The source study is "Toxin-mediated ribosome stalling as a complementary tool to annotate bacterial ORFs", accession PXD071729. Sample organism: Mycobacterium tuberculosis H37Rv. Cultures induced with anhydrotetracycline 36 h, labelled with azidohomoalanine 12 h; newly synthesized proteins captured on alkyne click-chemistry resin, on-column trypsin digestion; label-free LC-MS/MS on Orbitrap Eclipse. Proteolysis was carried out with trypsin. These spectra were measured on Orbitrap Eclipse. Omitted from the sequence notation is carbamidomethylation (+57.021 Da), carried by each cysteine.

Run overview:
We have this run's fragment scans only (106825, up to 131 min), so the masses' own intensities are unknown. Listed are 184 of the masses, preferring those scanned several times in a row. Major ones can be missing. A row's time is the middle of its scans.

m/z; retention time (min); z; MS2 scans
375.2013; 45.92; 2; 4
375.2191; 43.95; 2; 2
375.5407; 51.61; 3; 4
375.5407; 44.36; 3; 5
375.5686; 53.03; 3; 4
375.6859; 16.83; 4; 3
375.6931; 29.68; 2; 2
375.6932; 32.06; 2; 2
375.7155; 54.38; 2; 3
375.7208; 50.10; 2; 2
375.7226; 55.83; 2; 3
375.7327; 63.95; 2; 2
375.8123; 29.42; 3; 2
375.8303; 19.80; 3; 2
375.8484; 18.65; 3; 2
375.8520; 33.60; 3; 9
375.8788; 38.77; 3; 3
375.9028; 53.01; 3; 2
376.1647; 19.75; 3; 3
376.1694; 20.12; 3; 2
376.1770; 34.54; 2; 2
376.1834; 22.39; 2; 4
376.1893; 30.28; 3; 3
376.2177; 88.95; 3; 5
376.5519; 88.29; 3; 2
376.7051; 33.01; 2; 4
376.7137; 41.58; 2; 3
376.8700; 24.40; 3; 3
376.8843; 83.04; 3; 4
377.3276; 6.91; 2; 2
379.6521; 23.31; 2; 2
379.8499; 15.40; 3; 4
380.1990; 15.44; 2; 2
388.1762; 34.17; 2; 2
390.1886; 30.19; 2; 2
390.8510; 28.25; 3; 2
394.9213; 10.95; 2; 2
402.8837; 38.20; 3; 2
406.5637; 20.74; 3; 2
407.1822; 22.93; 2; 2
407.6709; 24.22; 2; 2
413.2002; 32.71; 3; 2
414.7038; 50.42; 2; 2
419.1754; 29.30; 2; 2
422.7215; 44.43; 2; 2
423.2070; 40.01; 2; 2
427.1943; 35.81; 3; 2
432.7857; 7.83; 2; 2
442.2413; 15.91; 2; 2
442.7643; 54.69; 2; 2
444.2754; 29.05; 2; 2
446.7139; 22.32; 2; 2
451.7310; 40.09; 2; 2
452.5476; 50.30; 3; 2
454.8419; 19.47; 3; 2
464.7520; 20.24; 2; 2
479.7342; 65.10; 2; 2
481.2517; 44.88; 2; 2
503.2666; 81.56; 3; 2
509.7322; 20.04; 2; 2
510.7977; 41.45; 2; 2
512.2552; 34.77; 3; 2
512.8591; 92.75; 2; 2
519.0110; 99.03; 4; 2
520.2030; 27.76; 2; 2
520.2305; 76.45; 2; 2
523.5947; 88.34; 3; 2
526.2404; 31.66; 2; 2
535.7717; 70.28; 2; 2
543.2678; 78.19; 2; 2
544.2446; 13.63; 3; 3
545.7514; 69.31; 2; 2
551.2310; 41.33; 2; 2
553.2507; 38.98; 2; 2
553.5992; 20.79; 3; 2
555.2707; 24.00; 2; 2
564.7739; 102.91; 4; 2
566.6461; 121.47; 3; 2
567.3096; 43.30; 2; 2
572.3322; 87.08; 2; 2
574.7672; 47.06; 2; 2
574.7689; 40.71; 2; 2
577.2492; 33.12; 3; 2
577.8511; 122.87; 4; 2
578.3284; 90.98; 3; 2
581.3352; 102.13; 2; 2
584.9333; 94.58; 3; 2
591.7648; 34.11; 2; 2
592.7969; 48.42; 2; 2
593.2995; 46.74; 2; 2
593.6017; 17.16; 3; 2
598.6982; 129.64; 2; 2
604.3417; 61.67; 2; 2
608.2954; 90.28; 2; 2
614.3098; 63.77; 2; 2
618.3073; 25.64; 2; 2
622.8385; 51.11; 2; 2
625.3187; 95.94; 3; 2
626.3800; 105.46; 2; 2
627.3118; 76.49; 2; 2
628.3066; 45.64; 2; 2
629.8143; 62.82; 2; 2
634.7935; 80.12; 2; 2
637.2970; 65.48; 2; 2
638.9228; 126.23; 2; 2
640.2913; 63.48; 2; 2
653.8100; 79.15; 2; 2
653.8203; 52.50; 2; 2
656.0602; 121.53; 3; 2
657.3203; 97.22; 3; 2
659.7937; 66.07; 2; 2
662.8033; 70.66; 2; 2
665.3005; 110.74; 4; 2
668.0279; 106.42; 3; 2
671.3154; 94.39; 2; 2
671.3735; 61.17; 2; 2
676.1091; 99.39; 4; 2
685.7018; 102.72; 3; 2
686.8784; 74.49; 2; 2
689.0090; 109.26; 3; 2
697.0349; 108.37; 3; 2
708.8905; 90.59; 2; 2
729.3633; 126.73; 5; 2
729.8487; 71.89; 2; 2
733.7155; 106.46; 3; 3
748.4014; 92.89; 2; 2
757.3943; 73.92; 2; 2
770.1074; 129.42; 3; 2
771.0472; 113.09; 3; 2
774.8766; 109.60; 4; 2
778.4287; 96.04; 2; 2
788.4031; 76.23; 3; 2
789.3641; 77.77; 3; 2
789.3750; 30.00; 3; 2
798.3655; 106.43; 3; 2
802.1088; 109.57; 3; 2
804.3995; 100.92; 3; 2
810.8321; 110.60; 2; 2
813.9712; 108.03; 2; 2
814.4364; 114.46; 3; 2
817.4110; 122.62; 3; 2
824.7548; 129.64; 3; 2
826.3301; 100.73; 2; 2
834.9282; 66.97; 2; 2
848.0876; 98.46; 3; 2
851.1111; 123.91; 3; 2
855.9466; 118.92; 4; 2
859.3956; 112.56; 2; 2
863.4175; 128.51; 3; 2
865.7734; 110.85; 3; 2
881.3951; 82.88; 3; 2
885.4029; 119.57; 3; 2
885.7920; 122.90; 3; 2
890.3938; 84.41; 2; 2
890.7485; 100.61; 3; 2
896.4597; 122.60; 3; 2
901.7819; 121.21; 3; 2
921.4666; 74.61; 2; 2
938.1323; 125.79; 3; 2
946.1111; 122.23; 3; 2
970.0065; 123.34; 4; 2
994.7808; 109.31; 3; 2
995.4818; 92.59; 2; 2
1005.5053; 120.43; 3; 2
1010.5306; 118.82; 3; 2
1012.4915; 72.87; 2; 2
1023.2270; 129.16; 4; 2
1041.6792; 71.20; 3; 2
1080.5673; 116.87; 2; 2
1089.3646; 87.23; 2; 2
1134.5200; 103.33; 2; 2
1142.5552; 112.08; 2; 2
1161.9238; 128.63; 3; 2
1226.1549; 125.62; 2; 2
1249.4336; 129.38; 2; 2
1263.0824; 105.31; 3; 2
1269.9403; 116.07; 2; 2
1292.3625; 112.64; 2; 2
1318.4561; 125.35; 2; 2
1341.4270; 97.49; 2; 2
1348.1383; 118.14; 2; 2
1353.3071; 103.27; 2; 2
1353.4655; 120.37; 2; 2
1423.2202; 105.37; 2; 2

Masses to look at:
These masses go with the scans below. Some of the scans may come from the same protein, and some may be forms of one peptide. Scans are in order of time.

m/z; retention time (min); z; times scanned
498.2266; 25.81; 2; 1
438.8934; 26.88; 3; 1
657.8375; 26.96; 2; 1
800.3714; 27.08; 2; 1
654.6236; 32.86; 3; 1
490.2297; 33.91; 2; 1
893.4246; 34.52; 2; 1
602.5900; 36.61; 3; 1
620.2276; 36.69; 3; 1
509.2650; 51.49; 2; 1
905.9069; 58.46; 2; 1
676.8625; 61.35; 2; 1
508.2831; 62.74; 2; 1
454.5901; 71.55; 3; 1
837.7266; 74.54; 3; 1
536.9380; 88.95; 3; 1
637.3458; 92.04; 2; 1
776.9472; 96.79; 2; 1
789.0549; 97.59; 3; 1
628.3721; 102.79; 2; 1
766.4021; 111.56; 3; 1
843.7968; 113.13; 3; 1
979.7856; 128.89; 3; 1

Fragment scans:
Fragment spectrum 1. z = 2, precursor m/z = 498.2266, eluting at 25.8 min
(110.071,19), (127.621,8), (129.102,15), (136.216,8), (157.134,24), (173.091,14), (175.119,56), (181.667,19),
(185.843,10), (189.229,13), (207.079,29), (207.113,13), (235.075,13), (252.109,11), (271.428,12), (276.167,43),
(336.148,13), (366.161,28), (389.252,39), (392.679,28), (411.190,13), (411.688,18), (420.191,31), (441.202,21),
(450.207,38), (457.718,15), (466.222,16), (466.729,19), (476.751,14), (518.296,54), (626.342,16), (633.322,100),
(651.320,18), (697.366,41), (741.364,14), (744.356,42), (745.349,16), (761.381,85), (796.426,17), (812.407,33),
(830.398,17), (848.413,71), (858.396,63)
Call: M(+15.99)SQDELTR
ID confidence: 99%
Interpreted peaks: 175.119 y1; 207.079 a2; 235.075 b2; 276.167 y2; 389.252 y3; 518.296 y4; 633.322 y5; 744.356 y6-NH3; 761.381 y6; 830.398 y7-H2O; 848.413 y7

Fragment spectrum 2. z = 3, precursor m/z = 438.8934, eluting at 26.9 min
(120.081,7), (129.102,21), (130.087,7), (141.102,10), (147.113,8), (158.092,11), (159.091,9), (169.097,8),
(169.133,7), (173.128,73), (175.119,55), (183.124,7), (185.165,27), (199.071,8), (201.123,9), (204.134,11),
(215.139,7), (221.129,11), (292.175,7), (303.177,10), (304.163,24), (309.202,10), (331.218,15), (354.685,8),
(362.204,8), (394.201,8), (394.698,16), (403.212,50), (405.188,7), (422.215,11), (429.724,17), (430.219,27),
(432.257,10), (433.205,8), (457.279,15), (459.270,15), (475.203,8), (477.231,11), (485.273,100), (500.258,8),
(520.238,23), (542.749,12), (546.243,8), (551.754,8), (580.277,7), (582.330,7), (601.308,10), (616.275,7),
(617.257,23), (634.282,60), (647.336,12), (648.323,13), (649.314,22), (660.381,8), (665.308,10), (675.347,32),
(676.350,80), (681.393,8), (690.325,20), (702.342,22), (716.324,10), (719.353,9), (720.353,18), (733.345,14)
Call: KVGEAPVNSEER
ID confidence: 99%
Interpreted peaks: 158.092 y1-NH3; 175.119 y1; 304.163 y2; 433.205 y3; 457.279 a5; 485.273 b5; 520.238 y4; 582.330 b6; 616.275 y5-H2O; 617.257 y5-NH3; 634.282 y5; 681.393 b7; 716.324 y6-NH3; 733.345 y6

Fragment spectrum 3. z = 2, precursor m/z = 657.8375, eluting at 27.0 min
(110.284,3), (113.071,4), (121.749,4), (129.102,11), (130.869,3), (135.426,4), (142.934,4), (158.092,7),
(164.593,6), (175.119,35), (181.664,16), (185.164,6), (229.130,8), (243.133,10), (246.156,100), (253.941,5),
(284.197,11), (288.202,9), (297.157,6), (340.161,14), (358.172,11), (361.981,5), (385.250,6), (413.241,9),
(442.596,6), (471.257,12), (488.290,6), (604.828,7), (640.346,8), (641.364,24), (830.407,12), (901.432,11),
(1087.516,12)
Call: KVGEAPVNSEER
ID confidence: 90%
Interpreted peaks: 158.092 y1-NH3; 175.119 y1; 358.172 y6-H2O++; 830.407 y7; 901.432 y8; 1087.516 y10

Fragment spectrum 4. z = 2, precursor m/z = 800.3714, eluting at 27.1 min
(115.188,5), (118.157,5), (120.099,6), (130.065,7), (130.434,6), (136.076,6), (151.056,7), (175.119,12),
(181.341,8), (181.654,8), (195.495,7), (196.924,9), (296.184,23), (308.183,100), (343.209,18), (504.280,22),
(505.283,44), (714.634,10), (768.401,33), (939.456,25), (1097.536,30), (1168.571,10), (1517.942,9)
Call: TTNDAGTGNPAEQPAR
ID confidence: 90%
Interpreted peaks: 175.119 y1; 343.209 y3; 768.401 y7; 1097.536 y11; 1168.571 y12

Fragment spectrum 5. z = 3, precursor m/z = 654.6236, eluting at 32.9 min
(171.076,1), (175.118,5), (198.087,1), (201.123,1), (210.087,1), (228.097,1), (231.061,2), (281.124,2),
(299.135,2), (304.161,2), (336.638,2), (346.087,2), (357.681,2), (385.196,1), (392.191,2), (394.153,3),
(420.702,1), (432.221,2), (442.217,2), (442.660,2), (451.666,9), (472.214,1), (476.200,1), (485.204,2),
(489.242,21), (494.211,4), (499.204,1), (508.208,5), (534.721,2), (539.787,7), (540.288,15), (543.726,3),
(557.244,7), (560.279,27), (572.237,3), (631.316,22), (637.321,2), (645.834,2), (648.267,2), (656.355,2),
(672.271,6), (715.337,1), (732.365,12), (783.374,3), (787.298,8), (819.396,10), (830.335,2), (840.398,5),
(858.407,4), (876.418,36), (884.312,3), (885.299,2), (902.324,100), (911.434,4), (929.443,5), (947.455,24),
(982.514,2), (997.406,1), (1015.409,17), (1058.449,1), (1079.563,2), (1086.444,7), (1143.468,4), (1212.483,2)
Call: RGGGGGDDDDIAGSTAAGQER
ID confidence: 99%
Interpreted peaks: 175.118 y1; 231.061 internal DD; 304.161 y2; 336.638 b8++; 346.087 internal DDD; 357.681 y7-H2O++; 385.196 b5; 394.153 b9++; 432.221 y3; 442.217 b6; 442.660 b10-H2O++; 451.666 b10++; 472.214 y4-NH3; 489.242 y4; 499.204 b11-H2O++; 508.208 b11++; 534.721 b12-H2O++; 543.726 b12++; 557.244 b7; 560.279 y5; 572.237 b13++; 631.316 y6; 672.271 b8; 715.337 y7-NH3; 732.365 y7; 787.298 b9; 819.396 y8; 858.407 y9-H2O; 876.418 y9; 884.312 b10-H2O; 885.299 b10-NH3; 902.324 b10; 929.443 y10-H2O; 947.455 y10; 997.406 b11-H2O; 1015.409 b11; 1058.449 a12; 1086.444 b12; 1143.468 b13; 1212.483 b14-H2O

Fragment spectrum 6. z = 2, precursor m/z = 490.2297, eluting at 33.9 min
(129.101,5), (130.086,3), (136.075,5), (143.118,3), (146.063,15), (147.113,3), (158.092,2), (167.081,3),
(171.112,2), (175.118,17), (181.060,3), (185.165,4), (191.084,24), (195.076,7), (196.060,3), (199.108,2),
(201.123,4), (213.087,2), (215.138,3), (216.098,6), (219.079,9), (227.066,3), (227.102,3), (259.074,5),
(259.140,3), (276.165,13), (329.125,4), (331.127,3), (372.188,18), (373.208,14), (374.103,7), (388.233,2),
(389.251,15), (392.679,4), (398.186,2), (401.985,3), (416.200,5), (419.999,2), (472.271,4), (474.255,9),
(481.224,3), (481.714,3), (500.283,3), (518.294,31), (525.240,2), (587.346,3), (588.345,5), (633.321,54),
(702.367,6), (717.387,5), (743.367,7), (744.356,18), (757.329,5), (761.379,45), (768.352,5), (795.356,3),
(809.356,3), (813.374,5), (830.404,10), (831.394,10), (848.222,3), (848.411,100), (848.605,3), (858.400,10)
Relative to scan 1, the neutral mass is about 15.99 Da lighter. Recurring here: that scan's y1, y2, y3, y4, y5, y6 and y7. Shifted by that mass: scan 1's b2 to 219.079.
Call: MSQDELTR
ID confidence: 99%
Interpreted peaks: 158.092 y1-NH3; 175.118 y1; 191.084 a2; 215.138 internal LT; 216.098 internal SQ; 219.079 b2; 259.140 y2-NH3; 276.165 y2; 329.125 b3-H2O; 331.127 internal SQD; 372.188 y6-H2O++; 389.251 y3; 416.200 y7-NH3++; 481.224 precursor-H2O++; 481.714 precursor-NH3++; 500.283 y4-H2O; 518.294 y4; 633.321 y5; 743.367 y6-H2O; 744.356 y6-NH3; 761.379 y6; 830.404 y7-H2O; 848.411 y7

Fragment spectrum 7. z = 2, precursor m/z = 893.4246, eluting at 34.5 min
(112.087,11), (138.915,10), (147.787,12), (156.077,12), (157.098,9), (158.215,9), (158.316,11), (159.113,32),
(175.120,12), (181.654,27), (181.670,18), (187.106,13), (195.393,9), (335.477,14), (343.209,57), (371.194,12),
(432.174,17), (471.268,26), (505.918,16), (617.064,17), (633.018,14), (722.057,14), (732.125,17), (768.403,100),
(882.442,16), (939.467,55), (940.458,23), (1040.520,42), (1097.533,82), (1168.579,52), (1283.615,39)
Relative to scan 4, the neutral mass is about 186.11 Da heavier. Recurring here: that scan's y1, y3, y7, y11 and y12.
Call: SVTTNDAGTGNPAEQPAR
ID confidence: 99%
Interpreted peaks: 112.087 immonium R-NH3; 159.113 a2; 175.120 y1; 187.106 b2; 343.209 y3; 371.194 b4-H2O; 432.174 internal TTND; 471.268 y4; 768.403 y7; 882.442 y8; 939.467 y9; 1040.520 y10; 1097.533 y11; 1168.579 y12; 1283.615 y13

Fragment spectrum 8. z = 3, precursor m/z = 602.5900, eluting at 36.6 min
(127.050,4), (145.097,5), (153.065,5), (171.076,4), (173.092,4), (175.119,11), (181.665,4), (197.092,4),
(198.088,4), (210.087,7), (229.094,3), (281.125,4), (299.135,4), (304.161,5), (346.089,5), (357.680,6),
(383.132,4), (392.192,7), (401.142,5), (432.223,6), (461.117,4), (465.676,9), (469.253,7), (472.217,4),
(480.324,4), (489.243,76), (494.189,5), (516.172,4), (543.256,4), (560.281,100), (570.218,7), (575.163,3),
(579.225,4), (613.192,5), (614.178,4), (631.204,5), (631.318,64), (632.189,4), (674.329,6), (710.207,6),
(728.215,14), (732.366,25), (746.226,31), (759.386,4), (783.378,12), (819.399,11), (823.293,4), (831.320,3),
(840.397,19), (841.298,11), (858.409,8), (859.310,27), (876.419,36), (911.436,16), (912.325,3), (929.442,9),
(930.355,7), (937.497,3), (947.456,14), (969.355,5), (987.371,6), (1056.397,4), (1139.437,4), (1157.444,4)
Compared with scan 5, this peptide measures about 156.10 Da lighter. Shared peaks include that scan's y3, y4, y5, y6, y7, y8, y9 and y10. Moved by the same mass: that scan's b5 to 229.094 (b4 here), b7 to 401.142 (b6 here), b8 to 516.172 (b7 here), b9 to 631.204 (b8 here), b10 to 746.226 (b9 here).
Call: GGGGGDDDDIAGSTAAGQER
ID confidence: 99%
Interpreted peaks: 145.097 internal TA-CO; 173.092 internal TA; 175.119 y1; 229.094 b4; 304.161 y2; 346.089 internal DDD; 357.680 y7-H2O++; 383.132 b6-H2O; 401.142 b6; 432.223 y3; 461.117 internal DDDD; 472.217 y4-NH3; 489.243 y4; 516.172 b7; 543.256 y5-NH3; 560.281 y5; 613.192 b8-H2O; 631.204 b8; 631.318 y6; 728.215 b9-H2O; 732.366 y7; 746.226 b9; 819.399 y8; 831.320 a10; 841.298 b10-H2O; 858.409 y9-H2O; 859.310 b10; 876.419 y9; 929.442 y10-H2O; 930.355 b11; 947.456 y10; 969.355 b12-H2O; 987.371 b12; 1056.397 b13-H2O; 1157.444 b14-H2O

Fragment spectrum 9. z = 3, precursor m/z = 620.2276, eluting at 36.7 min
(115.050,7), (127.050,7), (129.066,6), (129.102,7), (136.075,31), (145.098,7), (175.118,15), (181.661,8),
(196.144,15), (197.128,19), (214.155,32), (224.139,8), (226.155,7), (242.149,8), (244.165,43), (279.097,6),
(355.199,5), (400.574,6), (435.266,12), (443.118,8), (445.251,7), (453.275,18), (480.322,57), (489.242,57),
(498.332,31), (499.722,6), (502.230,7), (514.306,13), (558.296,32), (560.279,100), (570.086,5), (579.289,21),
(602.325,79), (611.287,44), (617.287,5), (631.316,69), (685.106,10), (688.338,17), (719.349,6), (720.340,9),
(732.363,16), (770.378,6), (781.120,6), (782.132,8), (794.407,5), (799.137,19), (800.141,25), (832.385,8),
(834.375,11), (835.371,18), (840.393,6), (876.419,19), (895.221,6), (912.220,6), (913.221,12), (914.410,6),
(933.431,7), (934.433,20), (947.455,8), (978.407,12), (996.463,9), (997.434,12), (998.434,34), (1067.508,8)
Call: GGGGGDDDDIAGSTAAGQER plus an iron(III) ion in place of three protons (+52.911 Da), site not determined
ID confidence: 40%
Interpreted peaks: 115.050 b2; 175.118 y1; 242.149 internal IAG; 489.242 y4; 560.279 y5; 631.316 y6; 732.363 y7; 781.120 b9-H2O; 799.137 b9; 876.419 y9; 912.220 b10; 947.455 y10

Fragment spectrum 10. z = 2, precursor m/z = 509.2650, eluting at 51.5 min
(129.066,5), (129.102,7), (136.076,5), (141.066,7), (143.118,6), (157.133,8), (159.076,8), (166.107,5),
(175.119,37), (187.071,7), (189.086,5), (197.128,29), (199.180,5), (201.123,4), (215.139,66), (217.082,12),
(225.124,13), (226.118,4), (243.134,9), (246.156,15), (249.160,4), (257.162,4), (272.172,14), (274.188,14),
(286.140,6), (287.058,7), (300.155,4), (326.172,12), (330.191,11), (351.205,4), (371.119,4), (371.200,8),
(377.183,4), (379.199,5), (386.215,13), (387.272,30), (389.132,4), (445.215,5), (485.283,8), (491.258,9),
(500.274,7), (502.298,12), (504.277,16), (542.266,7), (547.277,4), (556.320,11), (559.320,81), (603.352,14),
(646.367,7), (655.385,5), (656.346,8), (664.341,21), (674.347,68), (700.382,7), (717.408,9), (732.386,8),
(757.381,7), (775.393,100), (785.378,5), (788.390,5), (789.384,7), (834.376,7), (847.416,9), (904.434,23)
Call: ELTDGDIVR
ID confidence: 99%
Interpreted peaks: 175.119 y1; 189.086 internal TD-CO; 215.139 a2; 217.082 internal TD; 225.124 b2-H2O; 243.134 b2; 257.162 y2-NH3; 274.188 y2; 286.140 internal GDI; 326.172 b3-H2O; 379.199 y7-H2O++; 387.272 y3; 389.132 internal TDGD; 502.298 y4; 559.320 y5; 674.347 y6; 757.381 y7-H2O; 775.393 y7

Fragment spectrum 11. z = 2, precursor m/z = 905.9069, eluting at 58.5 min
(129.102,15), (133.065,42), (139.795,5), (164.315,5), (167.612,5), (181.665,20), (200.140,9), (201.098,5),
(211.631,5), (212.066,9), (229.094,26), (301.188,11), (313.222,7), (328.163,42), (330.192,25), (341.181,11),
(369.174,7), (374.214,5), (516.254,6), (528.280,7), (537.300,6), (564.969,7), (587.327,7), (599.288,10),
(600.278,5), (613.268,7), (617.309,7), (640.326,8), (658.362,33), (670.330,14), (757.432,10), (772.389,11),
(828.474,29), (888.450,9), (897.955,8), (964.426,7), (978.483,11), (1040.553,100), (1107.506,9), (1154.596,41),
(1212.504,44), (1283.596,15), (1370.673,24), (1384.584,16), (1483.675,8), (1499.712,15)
Call: NNVVTAPCAGVDAGHVDD
ID confidence: 90%
Interpreted peaks: 201.098 a2; 212.066 b2-NH3; 229.094 b2; 328.163 b3; 528.280 b5; 613.268 y6; 1212.504 y12; 1384.584 y14; 1483.675 y15
Probably mixed in: AKIESENPDAVANVQAR, 2+, precursor 906.47. Ions: 200.140 b2; 313.222 b3; 374.214 y3; 587.327 y5; 658.362 y6; 757.432 y7; 772.389 b7; 828.474 y8; 1040.553 y10; 1154.596 y11; 1370.673 y13; 1499.712 y14

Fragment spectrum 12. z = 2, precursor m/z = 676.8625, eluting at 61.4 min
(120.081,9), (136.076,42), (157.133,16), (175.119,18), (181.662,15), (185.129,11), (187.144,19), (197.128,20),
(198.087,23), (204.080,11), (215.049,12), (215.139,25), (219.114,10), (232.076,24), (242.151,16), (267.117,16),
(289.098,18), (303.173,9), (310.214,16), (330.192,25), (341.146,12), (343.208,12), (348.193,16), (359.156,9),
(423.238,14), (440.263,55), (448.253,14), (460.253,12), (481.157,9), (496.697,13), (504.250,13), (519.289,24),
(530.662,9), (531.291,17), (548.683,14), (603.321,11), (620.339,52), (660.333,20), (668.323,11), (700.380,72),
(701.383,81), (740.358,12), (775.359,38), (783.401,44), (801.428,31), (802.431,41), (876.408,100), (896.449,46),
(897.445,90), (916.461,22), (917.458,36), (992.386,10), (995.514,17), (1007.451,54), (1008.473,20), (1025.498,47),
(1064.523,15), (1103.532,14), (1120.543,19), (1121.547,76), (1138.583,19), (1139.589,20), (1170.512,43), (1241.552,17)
Call: LTLQNYTATTAR
ID confidence: 99%
Interpreted peaks: 136.076 immonium Y; 175.119 y1; 187.144 a2; 197.128 b2-H2O; 215.139 b2; 310.214 b3-H2O; 448.253 y4; 504.250 y9-H2O++; 519.289 y5; 620.339 y6; 783.401 y7; 897.445 y8; 1008.473 y9-NH3; 1025.498 y9; 1138.583 y10; 1139.589 y10 iso1
Probably mixed in: LAYMTDEAVEGR, 2+, precursor 677.82. Ions: 185.129 b2; 348.193 b3; 460.253 y4; 531.291 y5; 660.333 y6; 775.359 y7; 876.408 y8; 1007.451 y9; 1170.512 y10; 1241.552 y11

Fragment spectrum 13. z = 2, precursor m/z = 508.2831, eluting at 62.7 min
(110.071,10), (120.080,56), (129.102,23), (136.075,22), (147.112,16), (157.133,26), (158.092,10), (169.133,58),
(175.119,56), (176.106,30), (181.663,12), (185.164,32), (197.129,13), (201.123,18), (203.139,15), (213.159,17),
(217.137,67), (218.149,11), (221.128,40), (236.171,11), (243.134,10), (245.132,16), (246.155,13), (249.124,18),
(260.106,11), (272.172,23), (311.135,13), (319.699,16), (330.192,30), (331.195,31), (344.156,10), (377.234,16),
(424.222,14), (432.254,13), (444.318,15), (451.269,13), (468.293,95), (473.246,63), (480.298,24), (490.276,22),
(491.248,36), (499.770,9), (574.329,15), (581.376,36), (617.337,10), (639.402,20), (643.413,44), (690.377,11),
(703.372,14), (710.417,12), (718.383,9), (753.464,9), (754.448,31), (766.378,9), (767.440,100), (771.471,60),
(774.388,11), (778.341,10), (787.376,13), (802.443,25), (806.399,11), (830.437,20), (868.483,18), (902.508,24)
Call: FTGELPPVR
ID confidence: 99%
Interpreted peaks: 120.080 immonium F; 158.092 y1-NH3; 175.119 y1; 221.128 a2; 249.124 b2; 451.269 y4-NH3; 468.293 y4; 499.770 precursor-NH3++; 581.376 y5; 710.417 y6; 767.440 y7; 868.483 y8
Probably mixed in: IMQAQLLAK, 2+, precursor 508.30. Ions: 147.112 y1; 218.149 y2; 245.132 b2; 444.318 y4; 643.413 y6; 771.471 y7; 902.508 y8

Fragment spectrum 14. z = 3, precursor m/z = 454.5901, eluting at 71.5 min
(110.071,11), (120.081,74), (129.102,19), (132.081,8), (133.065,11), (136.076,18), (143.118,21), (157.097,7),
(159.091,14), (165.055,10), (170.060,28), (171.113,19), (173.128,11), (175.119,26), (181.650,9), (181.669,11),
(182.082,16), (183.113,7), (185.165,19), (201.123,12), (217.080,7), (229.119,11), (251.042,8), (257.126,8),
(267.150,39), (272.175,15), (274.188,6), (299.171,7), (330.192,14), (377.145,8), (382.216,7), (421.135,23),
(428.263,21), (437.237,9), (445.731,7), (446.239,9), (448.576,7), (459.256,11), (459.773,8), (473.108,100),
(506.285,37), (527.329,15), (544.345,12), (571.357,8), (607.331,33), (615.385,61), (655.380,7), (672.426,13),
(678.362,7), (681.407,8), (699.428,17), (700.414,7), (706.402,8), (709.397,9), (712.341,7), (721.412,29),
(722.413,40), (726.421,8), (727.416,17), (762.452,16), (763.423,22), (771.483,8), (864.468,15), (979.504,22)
Call: VAVIDTGVTPHPR
ID confidence: 99%
Interpreted peaks: 110.071 immonium H; 143.118 a2; 171.113 b2; 175.119 y1; 272.175 y2; 382.216 y7++; 506.285 y4; 607.331 y5; 706.402 y6; 763.423 y7; 864.468 y8; 979.504 y9

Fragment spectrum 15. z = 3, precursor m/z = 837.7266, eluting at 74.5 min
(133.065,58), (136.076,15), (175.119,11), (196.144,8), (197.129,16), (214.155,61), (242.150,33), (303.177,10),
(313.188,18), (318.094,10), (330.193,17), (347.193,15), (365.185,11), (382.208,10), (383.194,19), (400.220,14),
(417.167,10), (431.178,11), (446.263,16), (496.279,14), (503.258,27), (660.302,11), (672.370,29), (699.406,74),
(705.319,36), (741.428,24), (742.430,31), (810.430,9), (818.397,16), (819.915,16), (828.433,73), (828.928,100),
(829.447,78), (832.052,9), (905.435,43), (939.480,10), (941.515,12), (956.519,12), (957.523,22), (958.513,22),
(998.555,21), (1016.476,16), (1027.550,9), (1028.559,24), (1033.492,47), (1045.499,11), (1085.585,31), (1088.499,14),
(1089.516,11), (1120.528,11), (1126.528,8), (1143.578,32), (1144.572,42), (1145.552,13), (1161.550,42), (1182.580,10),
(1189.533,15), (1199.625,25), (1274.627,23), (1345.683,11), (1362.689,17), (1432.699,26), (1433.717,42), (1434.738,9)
Call: QSSQAFGLKDPYTGDEDPQTAQK
ID confidence: 60%
Interpreted peaks: 136.076 immonium Y; 672.370 y6; 832.052 precursor-NH3+++; 1045.499 b10-NH3; 1088.499 y10; 1189.533 y11

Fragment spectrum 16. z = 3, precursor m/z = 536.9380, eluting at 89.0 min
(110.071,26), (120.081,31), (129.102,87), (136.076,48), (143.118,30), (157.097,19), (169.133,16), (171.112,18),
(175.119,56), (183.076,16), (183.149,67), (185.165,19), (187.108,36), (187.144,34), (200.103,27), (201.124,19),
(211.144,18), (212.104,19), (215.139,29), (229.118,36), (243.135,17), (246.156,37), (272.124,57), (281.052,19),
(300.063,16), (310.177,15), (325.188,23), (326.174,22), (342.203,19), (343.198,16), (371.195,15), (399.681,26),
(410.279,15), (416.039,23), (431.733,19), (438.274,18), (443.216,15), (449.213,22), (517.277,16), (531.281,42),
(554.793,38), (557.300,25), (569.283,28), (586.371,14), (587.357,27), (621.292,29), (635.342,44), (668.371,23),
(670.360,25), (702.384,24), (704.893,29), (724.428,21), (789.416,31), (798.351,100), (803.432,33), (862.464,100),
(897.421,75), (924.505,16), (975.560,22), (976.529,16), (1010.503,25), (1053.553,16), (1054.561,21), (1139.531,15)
Call: GVDVVEIVGGDAHDAR
ID confidence: 99%
Interpreted peaks: 110.071 immonium H; 129.102 a2; 157.097 b2; 175.119 y1; 246.156 y2; 272.124 b3; 342.203 internal VEI; 343.198 a4; 371.195 b4; 399.681 y8++; 443.216 internal DVVE; 449.213 y9++; 569.283 y5; 798.351 y8; 897.421 y9; 1010.503 y10; 1139.531 y11

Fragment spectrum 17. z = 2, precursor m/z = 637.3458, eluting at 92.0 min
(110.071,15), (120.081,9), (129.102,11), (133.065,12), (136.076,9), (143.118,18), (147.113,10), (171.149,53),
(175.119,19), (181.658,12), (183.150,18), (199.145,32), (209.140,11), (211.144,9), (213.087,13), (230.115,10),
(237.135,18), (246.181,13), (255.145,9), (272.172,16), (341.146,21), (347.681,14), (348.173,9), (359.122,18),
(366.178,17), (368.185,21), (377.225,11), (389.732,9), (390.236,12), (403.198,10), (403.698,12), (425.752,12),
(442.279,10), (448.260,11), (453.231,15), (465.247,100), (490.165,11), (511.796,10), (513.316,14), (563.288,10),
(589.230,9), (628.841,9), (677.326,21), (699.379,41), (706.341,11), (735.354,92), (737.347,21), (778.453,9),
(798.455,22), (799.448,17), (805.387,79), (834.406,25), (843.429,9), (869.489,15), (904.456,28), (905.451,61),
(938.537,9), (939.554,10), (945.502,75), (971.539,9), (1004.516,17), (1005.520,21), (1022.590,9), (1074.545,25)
Call: no reliable match
Part of the spectrum fits: HVEVPDQVVAVGDDAMVK, 3+, precursor 636.66. Ions: 147.113 y1; 237.135 b2; 246.181 y2; 366.178 b3; 377.225 y3; 448.260 y4; 465.247 b4; 563.288 y5; 677.326 b6; 805.387 b7; 834.406 y8; 904.456 b8

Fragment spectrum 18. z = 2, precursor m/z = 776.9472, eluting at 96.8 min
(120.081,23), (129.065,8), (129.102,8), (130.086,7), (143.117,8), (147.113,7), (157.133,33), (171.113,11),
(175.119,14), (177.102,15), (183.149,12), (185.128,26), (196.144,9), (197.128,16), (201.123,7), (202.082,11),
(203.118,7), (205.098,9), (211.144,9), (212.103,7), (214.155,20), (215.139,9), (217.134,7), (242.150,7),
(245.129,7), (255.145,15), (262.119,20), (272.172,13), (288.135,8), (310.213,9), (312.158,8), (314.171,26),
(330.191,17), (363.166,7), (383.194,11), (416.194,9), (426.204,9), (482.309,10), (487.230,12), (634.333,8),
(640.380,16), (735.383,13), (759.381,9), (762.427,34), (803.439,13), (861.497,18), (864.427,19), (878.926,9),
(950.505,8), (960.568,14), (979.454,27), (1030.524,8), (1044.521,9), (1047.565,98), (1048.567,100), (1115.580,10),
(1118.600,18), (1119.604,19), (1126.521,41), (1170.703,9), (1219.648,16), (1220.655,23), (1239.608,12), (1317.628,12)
Call: (-17.03)-QLSAPLVVPQPPAPR
ID confidence: 90%
Interpreted peaks: 175.119 y1; 197.128 a2; 255.145 y2-NH3; 272.172 y2; 312.158 b3; 383.194 b4; 762.427 y7; 861.497 y8; 960.568 y9; 1170.703 y11
Probably mixed in: GFGATAPFYGTPLPR, 2+, precursor 776.40. Ions: 205.098 b2; 262.119 b3; 482.309 y4; 640.380 y6; 803.439 y7; 1047.565 y9; 1118.600 y10; 1219.648 y11

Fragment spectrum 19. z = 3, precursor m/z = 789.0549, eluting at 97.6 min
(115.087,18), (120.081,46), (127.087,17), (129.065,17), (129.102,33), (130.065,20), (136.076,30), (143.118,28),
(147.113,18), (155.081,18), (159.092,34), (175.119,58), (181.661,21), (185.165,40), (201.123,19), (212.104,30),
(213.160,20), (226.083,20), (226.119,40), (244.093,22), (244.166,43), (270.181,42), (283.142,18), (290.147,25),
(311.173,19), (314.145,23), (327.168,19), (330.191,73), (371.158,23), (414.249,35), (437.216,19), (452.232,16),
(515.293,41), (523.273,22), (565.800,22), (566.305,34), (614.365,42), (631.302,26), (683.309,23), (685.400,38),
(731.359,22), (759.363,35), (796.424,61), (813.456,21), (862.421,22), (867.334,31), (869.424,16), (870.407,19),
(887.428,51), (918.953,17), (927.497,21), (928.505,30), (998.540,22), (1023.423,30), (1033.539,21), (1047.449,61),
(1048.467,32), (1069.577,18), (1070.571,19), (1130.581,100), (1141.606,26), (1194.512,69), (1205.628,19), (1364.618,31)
Call: QNAYCTEVGVLPGTDFQLQPK
ID confidence: 90%
Interpreted peaks: 120.081 immonium F; 129.102 y1-H2O; 136.076 immonium Y; 147.113 y1; 226.083 b2-NH3; 244.166 y2; 314.145 b3; 565.800 y10++; 867.334 b7; 1023.423 b9; 1033.539 y9; 1130.581 y10
Probably mixed in: AASVGSLSVPPAWAAANQAVTPAAR, 3+, precursor 788.42. Ions: 175.119 y1; 414.249 y4; 515.293 y5; 614.365 y6; 685.400 y7; 813.456 y8; 927.497 y9; 998.540 y10; 1069.577 y11

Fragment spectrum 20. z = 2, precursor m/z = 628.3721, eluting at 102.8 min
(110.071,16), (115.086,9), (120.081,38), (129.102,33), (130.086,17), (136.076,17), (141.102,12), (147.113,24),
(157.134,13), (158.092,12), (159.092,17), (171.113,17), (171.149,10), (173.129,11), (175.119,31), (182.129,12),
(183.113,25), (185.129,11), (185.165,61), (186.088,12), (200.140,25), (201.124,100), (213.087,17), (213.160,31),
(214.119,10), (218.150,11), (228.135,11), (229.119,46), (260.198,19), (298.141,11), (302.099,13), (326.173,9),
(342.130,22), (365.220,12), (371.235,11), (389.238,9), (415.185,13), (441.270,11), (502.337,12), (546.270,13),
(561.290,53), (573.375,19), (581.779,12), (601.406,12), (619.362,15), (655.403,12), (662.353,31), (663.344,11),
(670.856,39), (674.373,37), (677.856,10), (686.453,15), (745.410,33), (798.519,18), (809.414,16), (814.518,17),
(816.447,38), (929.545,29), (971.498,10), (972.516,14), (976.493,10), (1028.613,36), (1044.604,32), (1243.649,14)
Call: QVVDQLATLLR
ID confidence: 99%
Interpreted peaks: 158.092 y1-NH3; 175.119 y1; 200.140 a2; 228.135 b2; 502.337 y4; 573.375 y5; 686.453 y6; 814.518 y7; 929.545 y8; 1028.613 y9
Probably mixed in: LVVELTPDEAAALGDELK, 3+, precursor 628.34. Ions: 147.113 y1; 213.160 b2; 260.198 y2; 389.238 y3; 441.270 b4; 561.290 y5; 655.403 b6; 674.373 y6; 745.410 y7; 816.447 y8

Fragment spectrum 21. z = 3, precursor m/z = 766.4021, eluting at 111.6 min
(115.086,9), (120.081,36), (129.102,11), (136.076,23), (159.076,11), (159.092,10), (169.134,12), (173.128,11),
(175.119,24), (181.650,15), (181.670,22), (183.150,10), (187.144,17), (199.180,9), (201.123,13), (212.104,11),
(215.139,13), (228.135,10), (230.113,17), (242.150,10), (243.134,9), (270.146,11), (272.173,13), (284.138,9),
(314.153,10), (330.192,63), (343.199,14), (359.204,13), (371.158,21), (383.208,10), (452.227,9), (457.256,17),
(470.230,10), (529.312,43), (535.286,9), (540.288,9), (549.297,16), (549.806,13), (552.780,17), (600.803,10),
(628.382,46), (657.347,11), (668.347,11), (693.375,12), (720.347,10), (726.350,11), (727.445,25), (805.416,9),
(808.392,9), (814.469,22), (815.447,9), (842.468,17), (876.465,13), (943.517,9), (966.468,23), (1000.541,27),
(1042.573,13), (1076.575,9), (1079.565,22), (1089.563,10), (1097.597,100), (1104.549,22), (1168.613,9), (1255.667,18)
Call: MSIAGPWVSISAPGTDVVGLSPR
ID confidence: 99%
Interpreted peaks: 159.092 immonium W; 175.119 y1; 228.135 y4-NH3++; 242.150 internal IAG; 272.173 y2; 314.153 b3-H2O; 359.204 y3; 371.158 internal PGTD; 383.208 internal PWV; 529.312 y5; 540.288 y11-H2O++; 549.297 y11++; 628.382 y6; 727.445 y7; 842.468 y8; 943.517 y9; 1000.541 y10; 1097.597 y11; 1255.667 y13

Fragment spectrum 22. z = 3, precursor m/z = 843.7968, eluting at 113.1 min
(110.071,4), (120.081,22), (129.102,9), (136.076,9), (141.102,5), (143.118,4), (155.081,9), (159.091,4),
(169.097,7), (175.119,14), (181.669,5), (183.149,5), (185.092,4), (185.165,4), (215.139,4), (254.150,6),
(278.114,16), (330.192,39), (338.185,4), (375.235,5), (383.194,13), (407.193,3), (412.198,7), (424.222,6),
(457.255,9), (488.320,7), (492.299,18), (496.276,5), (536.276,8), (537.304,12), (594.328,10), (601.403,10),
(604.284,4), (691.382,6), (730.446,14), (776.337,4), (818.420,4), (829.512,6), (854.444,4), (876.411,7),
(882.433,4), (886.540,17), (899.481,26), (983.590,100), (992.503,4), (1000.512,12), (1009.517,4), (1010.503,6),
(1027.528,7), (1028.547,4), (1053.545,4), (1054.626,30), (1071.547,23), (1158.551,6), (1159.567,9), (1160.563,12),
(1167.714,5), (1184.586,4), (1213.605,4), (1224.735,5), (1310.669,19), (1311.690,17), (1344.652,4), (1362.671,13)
Call: APSPALGPPPDAFSGIAPGVEIISIR
ID confidence: 99%
Interpreted peaks: 120.081 immonium F; 141.102 a2; 155.081 internal GP; 169.097 b2; 175.119 y1; 185.092 internal PS; 254.150 internal PGV; 375.235 y3; 383.194 internal PGVE; 407.193 internal PPPD; 424.222 b5; 488.320 y4; 492.299 y9++; 496.276 internal PGVEI; 537.304 b6; 594.328 b7; 601.403 y5; 691.382 b8; 730.446 y6; 829.512 y7; 886.540 y8; 983.590 y9; 1000.512 b11; 1053.545 b12-H2O; 1054.626 y10; 1071.547 b12; 1167.714 y11; 1224.735 y12; 1344.652 b15-H2O; 1362.671 b15

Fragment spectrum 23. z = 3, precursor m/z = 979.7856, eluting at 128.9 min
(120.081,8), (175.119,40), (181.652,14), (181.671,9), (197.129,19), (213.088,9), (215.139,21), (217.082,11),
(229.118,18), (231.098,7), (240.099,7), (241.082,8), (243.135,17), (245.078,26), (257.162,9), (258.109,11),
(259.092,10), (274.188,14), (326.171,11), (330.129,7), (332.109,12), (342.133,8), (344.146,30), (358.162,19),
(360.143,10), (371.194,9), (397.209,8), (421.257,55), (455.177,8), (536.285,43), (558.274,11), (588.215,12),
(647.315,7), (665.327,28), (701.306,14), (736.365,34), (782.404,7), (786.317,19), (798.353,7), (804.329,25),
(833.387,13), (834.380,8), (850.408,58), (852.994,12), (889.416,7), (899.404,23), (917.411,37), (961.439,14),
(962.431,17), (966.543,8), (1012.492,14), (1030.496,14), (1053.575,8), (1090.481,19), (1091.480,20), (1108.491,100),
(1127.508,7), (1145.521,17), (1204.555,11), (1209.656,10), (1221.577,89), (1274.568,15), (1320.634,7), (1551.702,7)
Call: LTEETDDLLDEIDDVLEENAEDFVR
ID confidence: 99%
Interpreted peaks: 120.081 immonium F; 175.119 y1; 197.129 b2-H2O; 213.088 internal TE-H2O; 215.139 b2; 217.082 internal TD; 229.118 internal DL; 231.098 internal TE; 241.082 internal EE-H2O; 243.135 internal EI; 245.078 internal DE; 257.162 y2-NH3; 259.092 internal EE; 274.188 y2; 326.171 b3-H2O; 330.129 internal DDV; 332.109 internal TDD; 342.133 internal TEE-H2O; 344.146 internal DDL; 358.162 internal LDE; 360.143 internal TEE; 421.257 y3; 536.285 y4; 647.315 y5-H2O; 665.327 y5; 736.365 y6; 786.317 b7-H2O; 804.329 b7; 833.387 y7-NH3; 850.408 y7; 889.416 a8; 899.404 b8-H2O; 917.411 b8; 961.439 y8-H2O; 962.431 y8-NH3; 1012.492 b9-H2O; 1030.496 b9; 1090.481 y9-H2O; 1091.480 y9-H2O iso1; 1108.491 y9; 1127.508 b10-H2O; 1145.521 b10; 1204.555 y10-NH3; 1221.577 y10; 1274.568 b11; 1320.634 y11

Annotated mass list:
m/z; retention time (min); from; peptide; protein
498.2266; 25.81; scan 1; M(+15.99)SQDELTR; dsbF
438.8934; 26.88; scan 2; KVGEAPVNSEER; Rv2633c
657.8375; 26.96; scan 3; KVGEAPVNSEER; Rv2633c
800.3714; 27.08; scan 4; TTNDAGTGNPAEQPAR; cdsA
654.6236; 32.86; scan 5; RGGGGGDDDDIAGSTAAGQER; pup
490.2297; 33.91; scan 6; MSQDELTR; dsbF
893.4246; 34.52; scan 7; SVTTNDAGTGNPAEQPAR; cdsA
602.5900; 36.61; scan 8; GGGGGDDDDIAGSTAAGQER; pup
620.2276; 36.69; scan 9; GGGGGDDDDIAGSTAAGQER plus an iron(III) ion in place of three protons (+52.911 Da), site not determined (only a guess); pup, if the peptide is right
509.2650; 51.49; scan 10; ELTDGDIVR; bisC
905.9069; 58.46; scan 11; NNVVTAPCAGVDAGHVDD; Probable integral membrane protein (O33248)
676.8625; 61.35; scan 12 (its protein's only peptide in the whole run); LTLQNYTATTAR; ybhR (rests on one peptide)
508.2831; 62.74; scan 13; FTGELPPVR; bisC
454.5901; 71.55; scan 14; VAVIDTGVTPHPR; mycP5
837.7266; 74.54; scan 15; QSSQAFGLKDPYTGDEDPQTAQK (uncertain); mycP5, if the peptide is right
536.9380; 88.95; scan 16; GVDVVEIVGGDAHDAR; dagK
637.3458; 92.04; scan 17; unassigned; -
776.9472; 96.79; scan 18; (-17.03)-QLSAPLVVPQPPAPR; mycP5
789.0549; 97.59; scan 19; QNAYCTEVGVLPGTDFQLQPK; mycP5
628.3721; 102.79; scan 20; QVVDQLATLLR; Rv2633c
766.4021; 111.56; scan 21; MSIAGPWVSISAPGTDVVGLSPR; mycP5
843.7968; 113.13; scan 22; APSPALGPPPDAFSGIAPGVEIISIR; mycP5
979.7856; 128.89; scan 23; LTEETDDLLDEIDDVLEENAEDFVR; pup

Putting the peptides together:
- Scans 2, 3 and 20: 2 peptides of Uncharacterized protein Rv2633c (Rv2633c, P9WL59). These scans cover residues 20-31 and 73-83 of its 161 residues.
- Scans 4 and 7: 2 peptides of Phosphatidate cytidylyltransferase (cdsA, P9WPF7). These scans cover residues 22-39 of its 328 residues.
- Scans 5, 8 and 23: 3 peptides of Prokaryotic ubiquitin-like protein Pup (pup, P9WHN5). These scans cover residues 8-28 and 32-56 of its 64 residues. Scan 9 may belong here too.
- Scans 10 and 13: 2 peptides of Probable biotin sulfoxide reductase BisC (BDS reductase) (BSO reductase) (bisC, O06817). These scans cover residues 666-674 and 750-758 of its 766 residues.
- Scans 14, 18, 19, 21 and 22: 5 peptides of Mycosin-5 (mycP5, O53945). These scans cover residues 64-84, 105-117, 257-282, 422-444 and 535-549 of its 585 residues. Scan 15 may belong here too.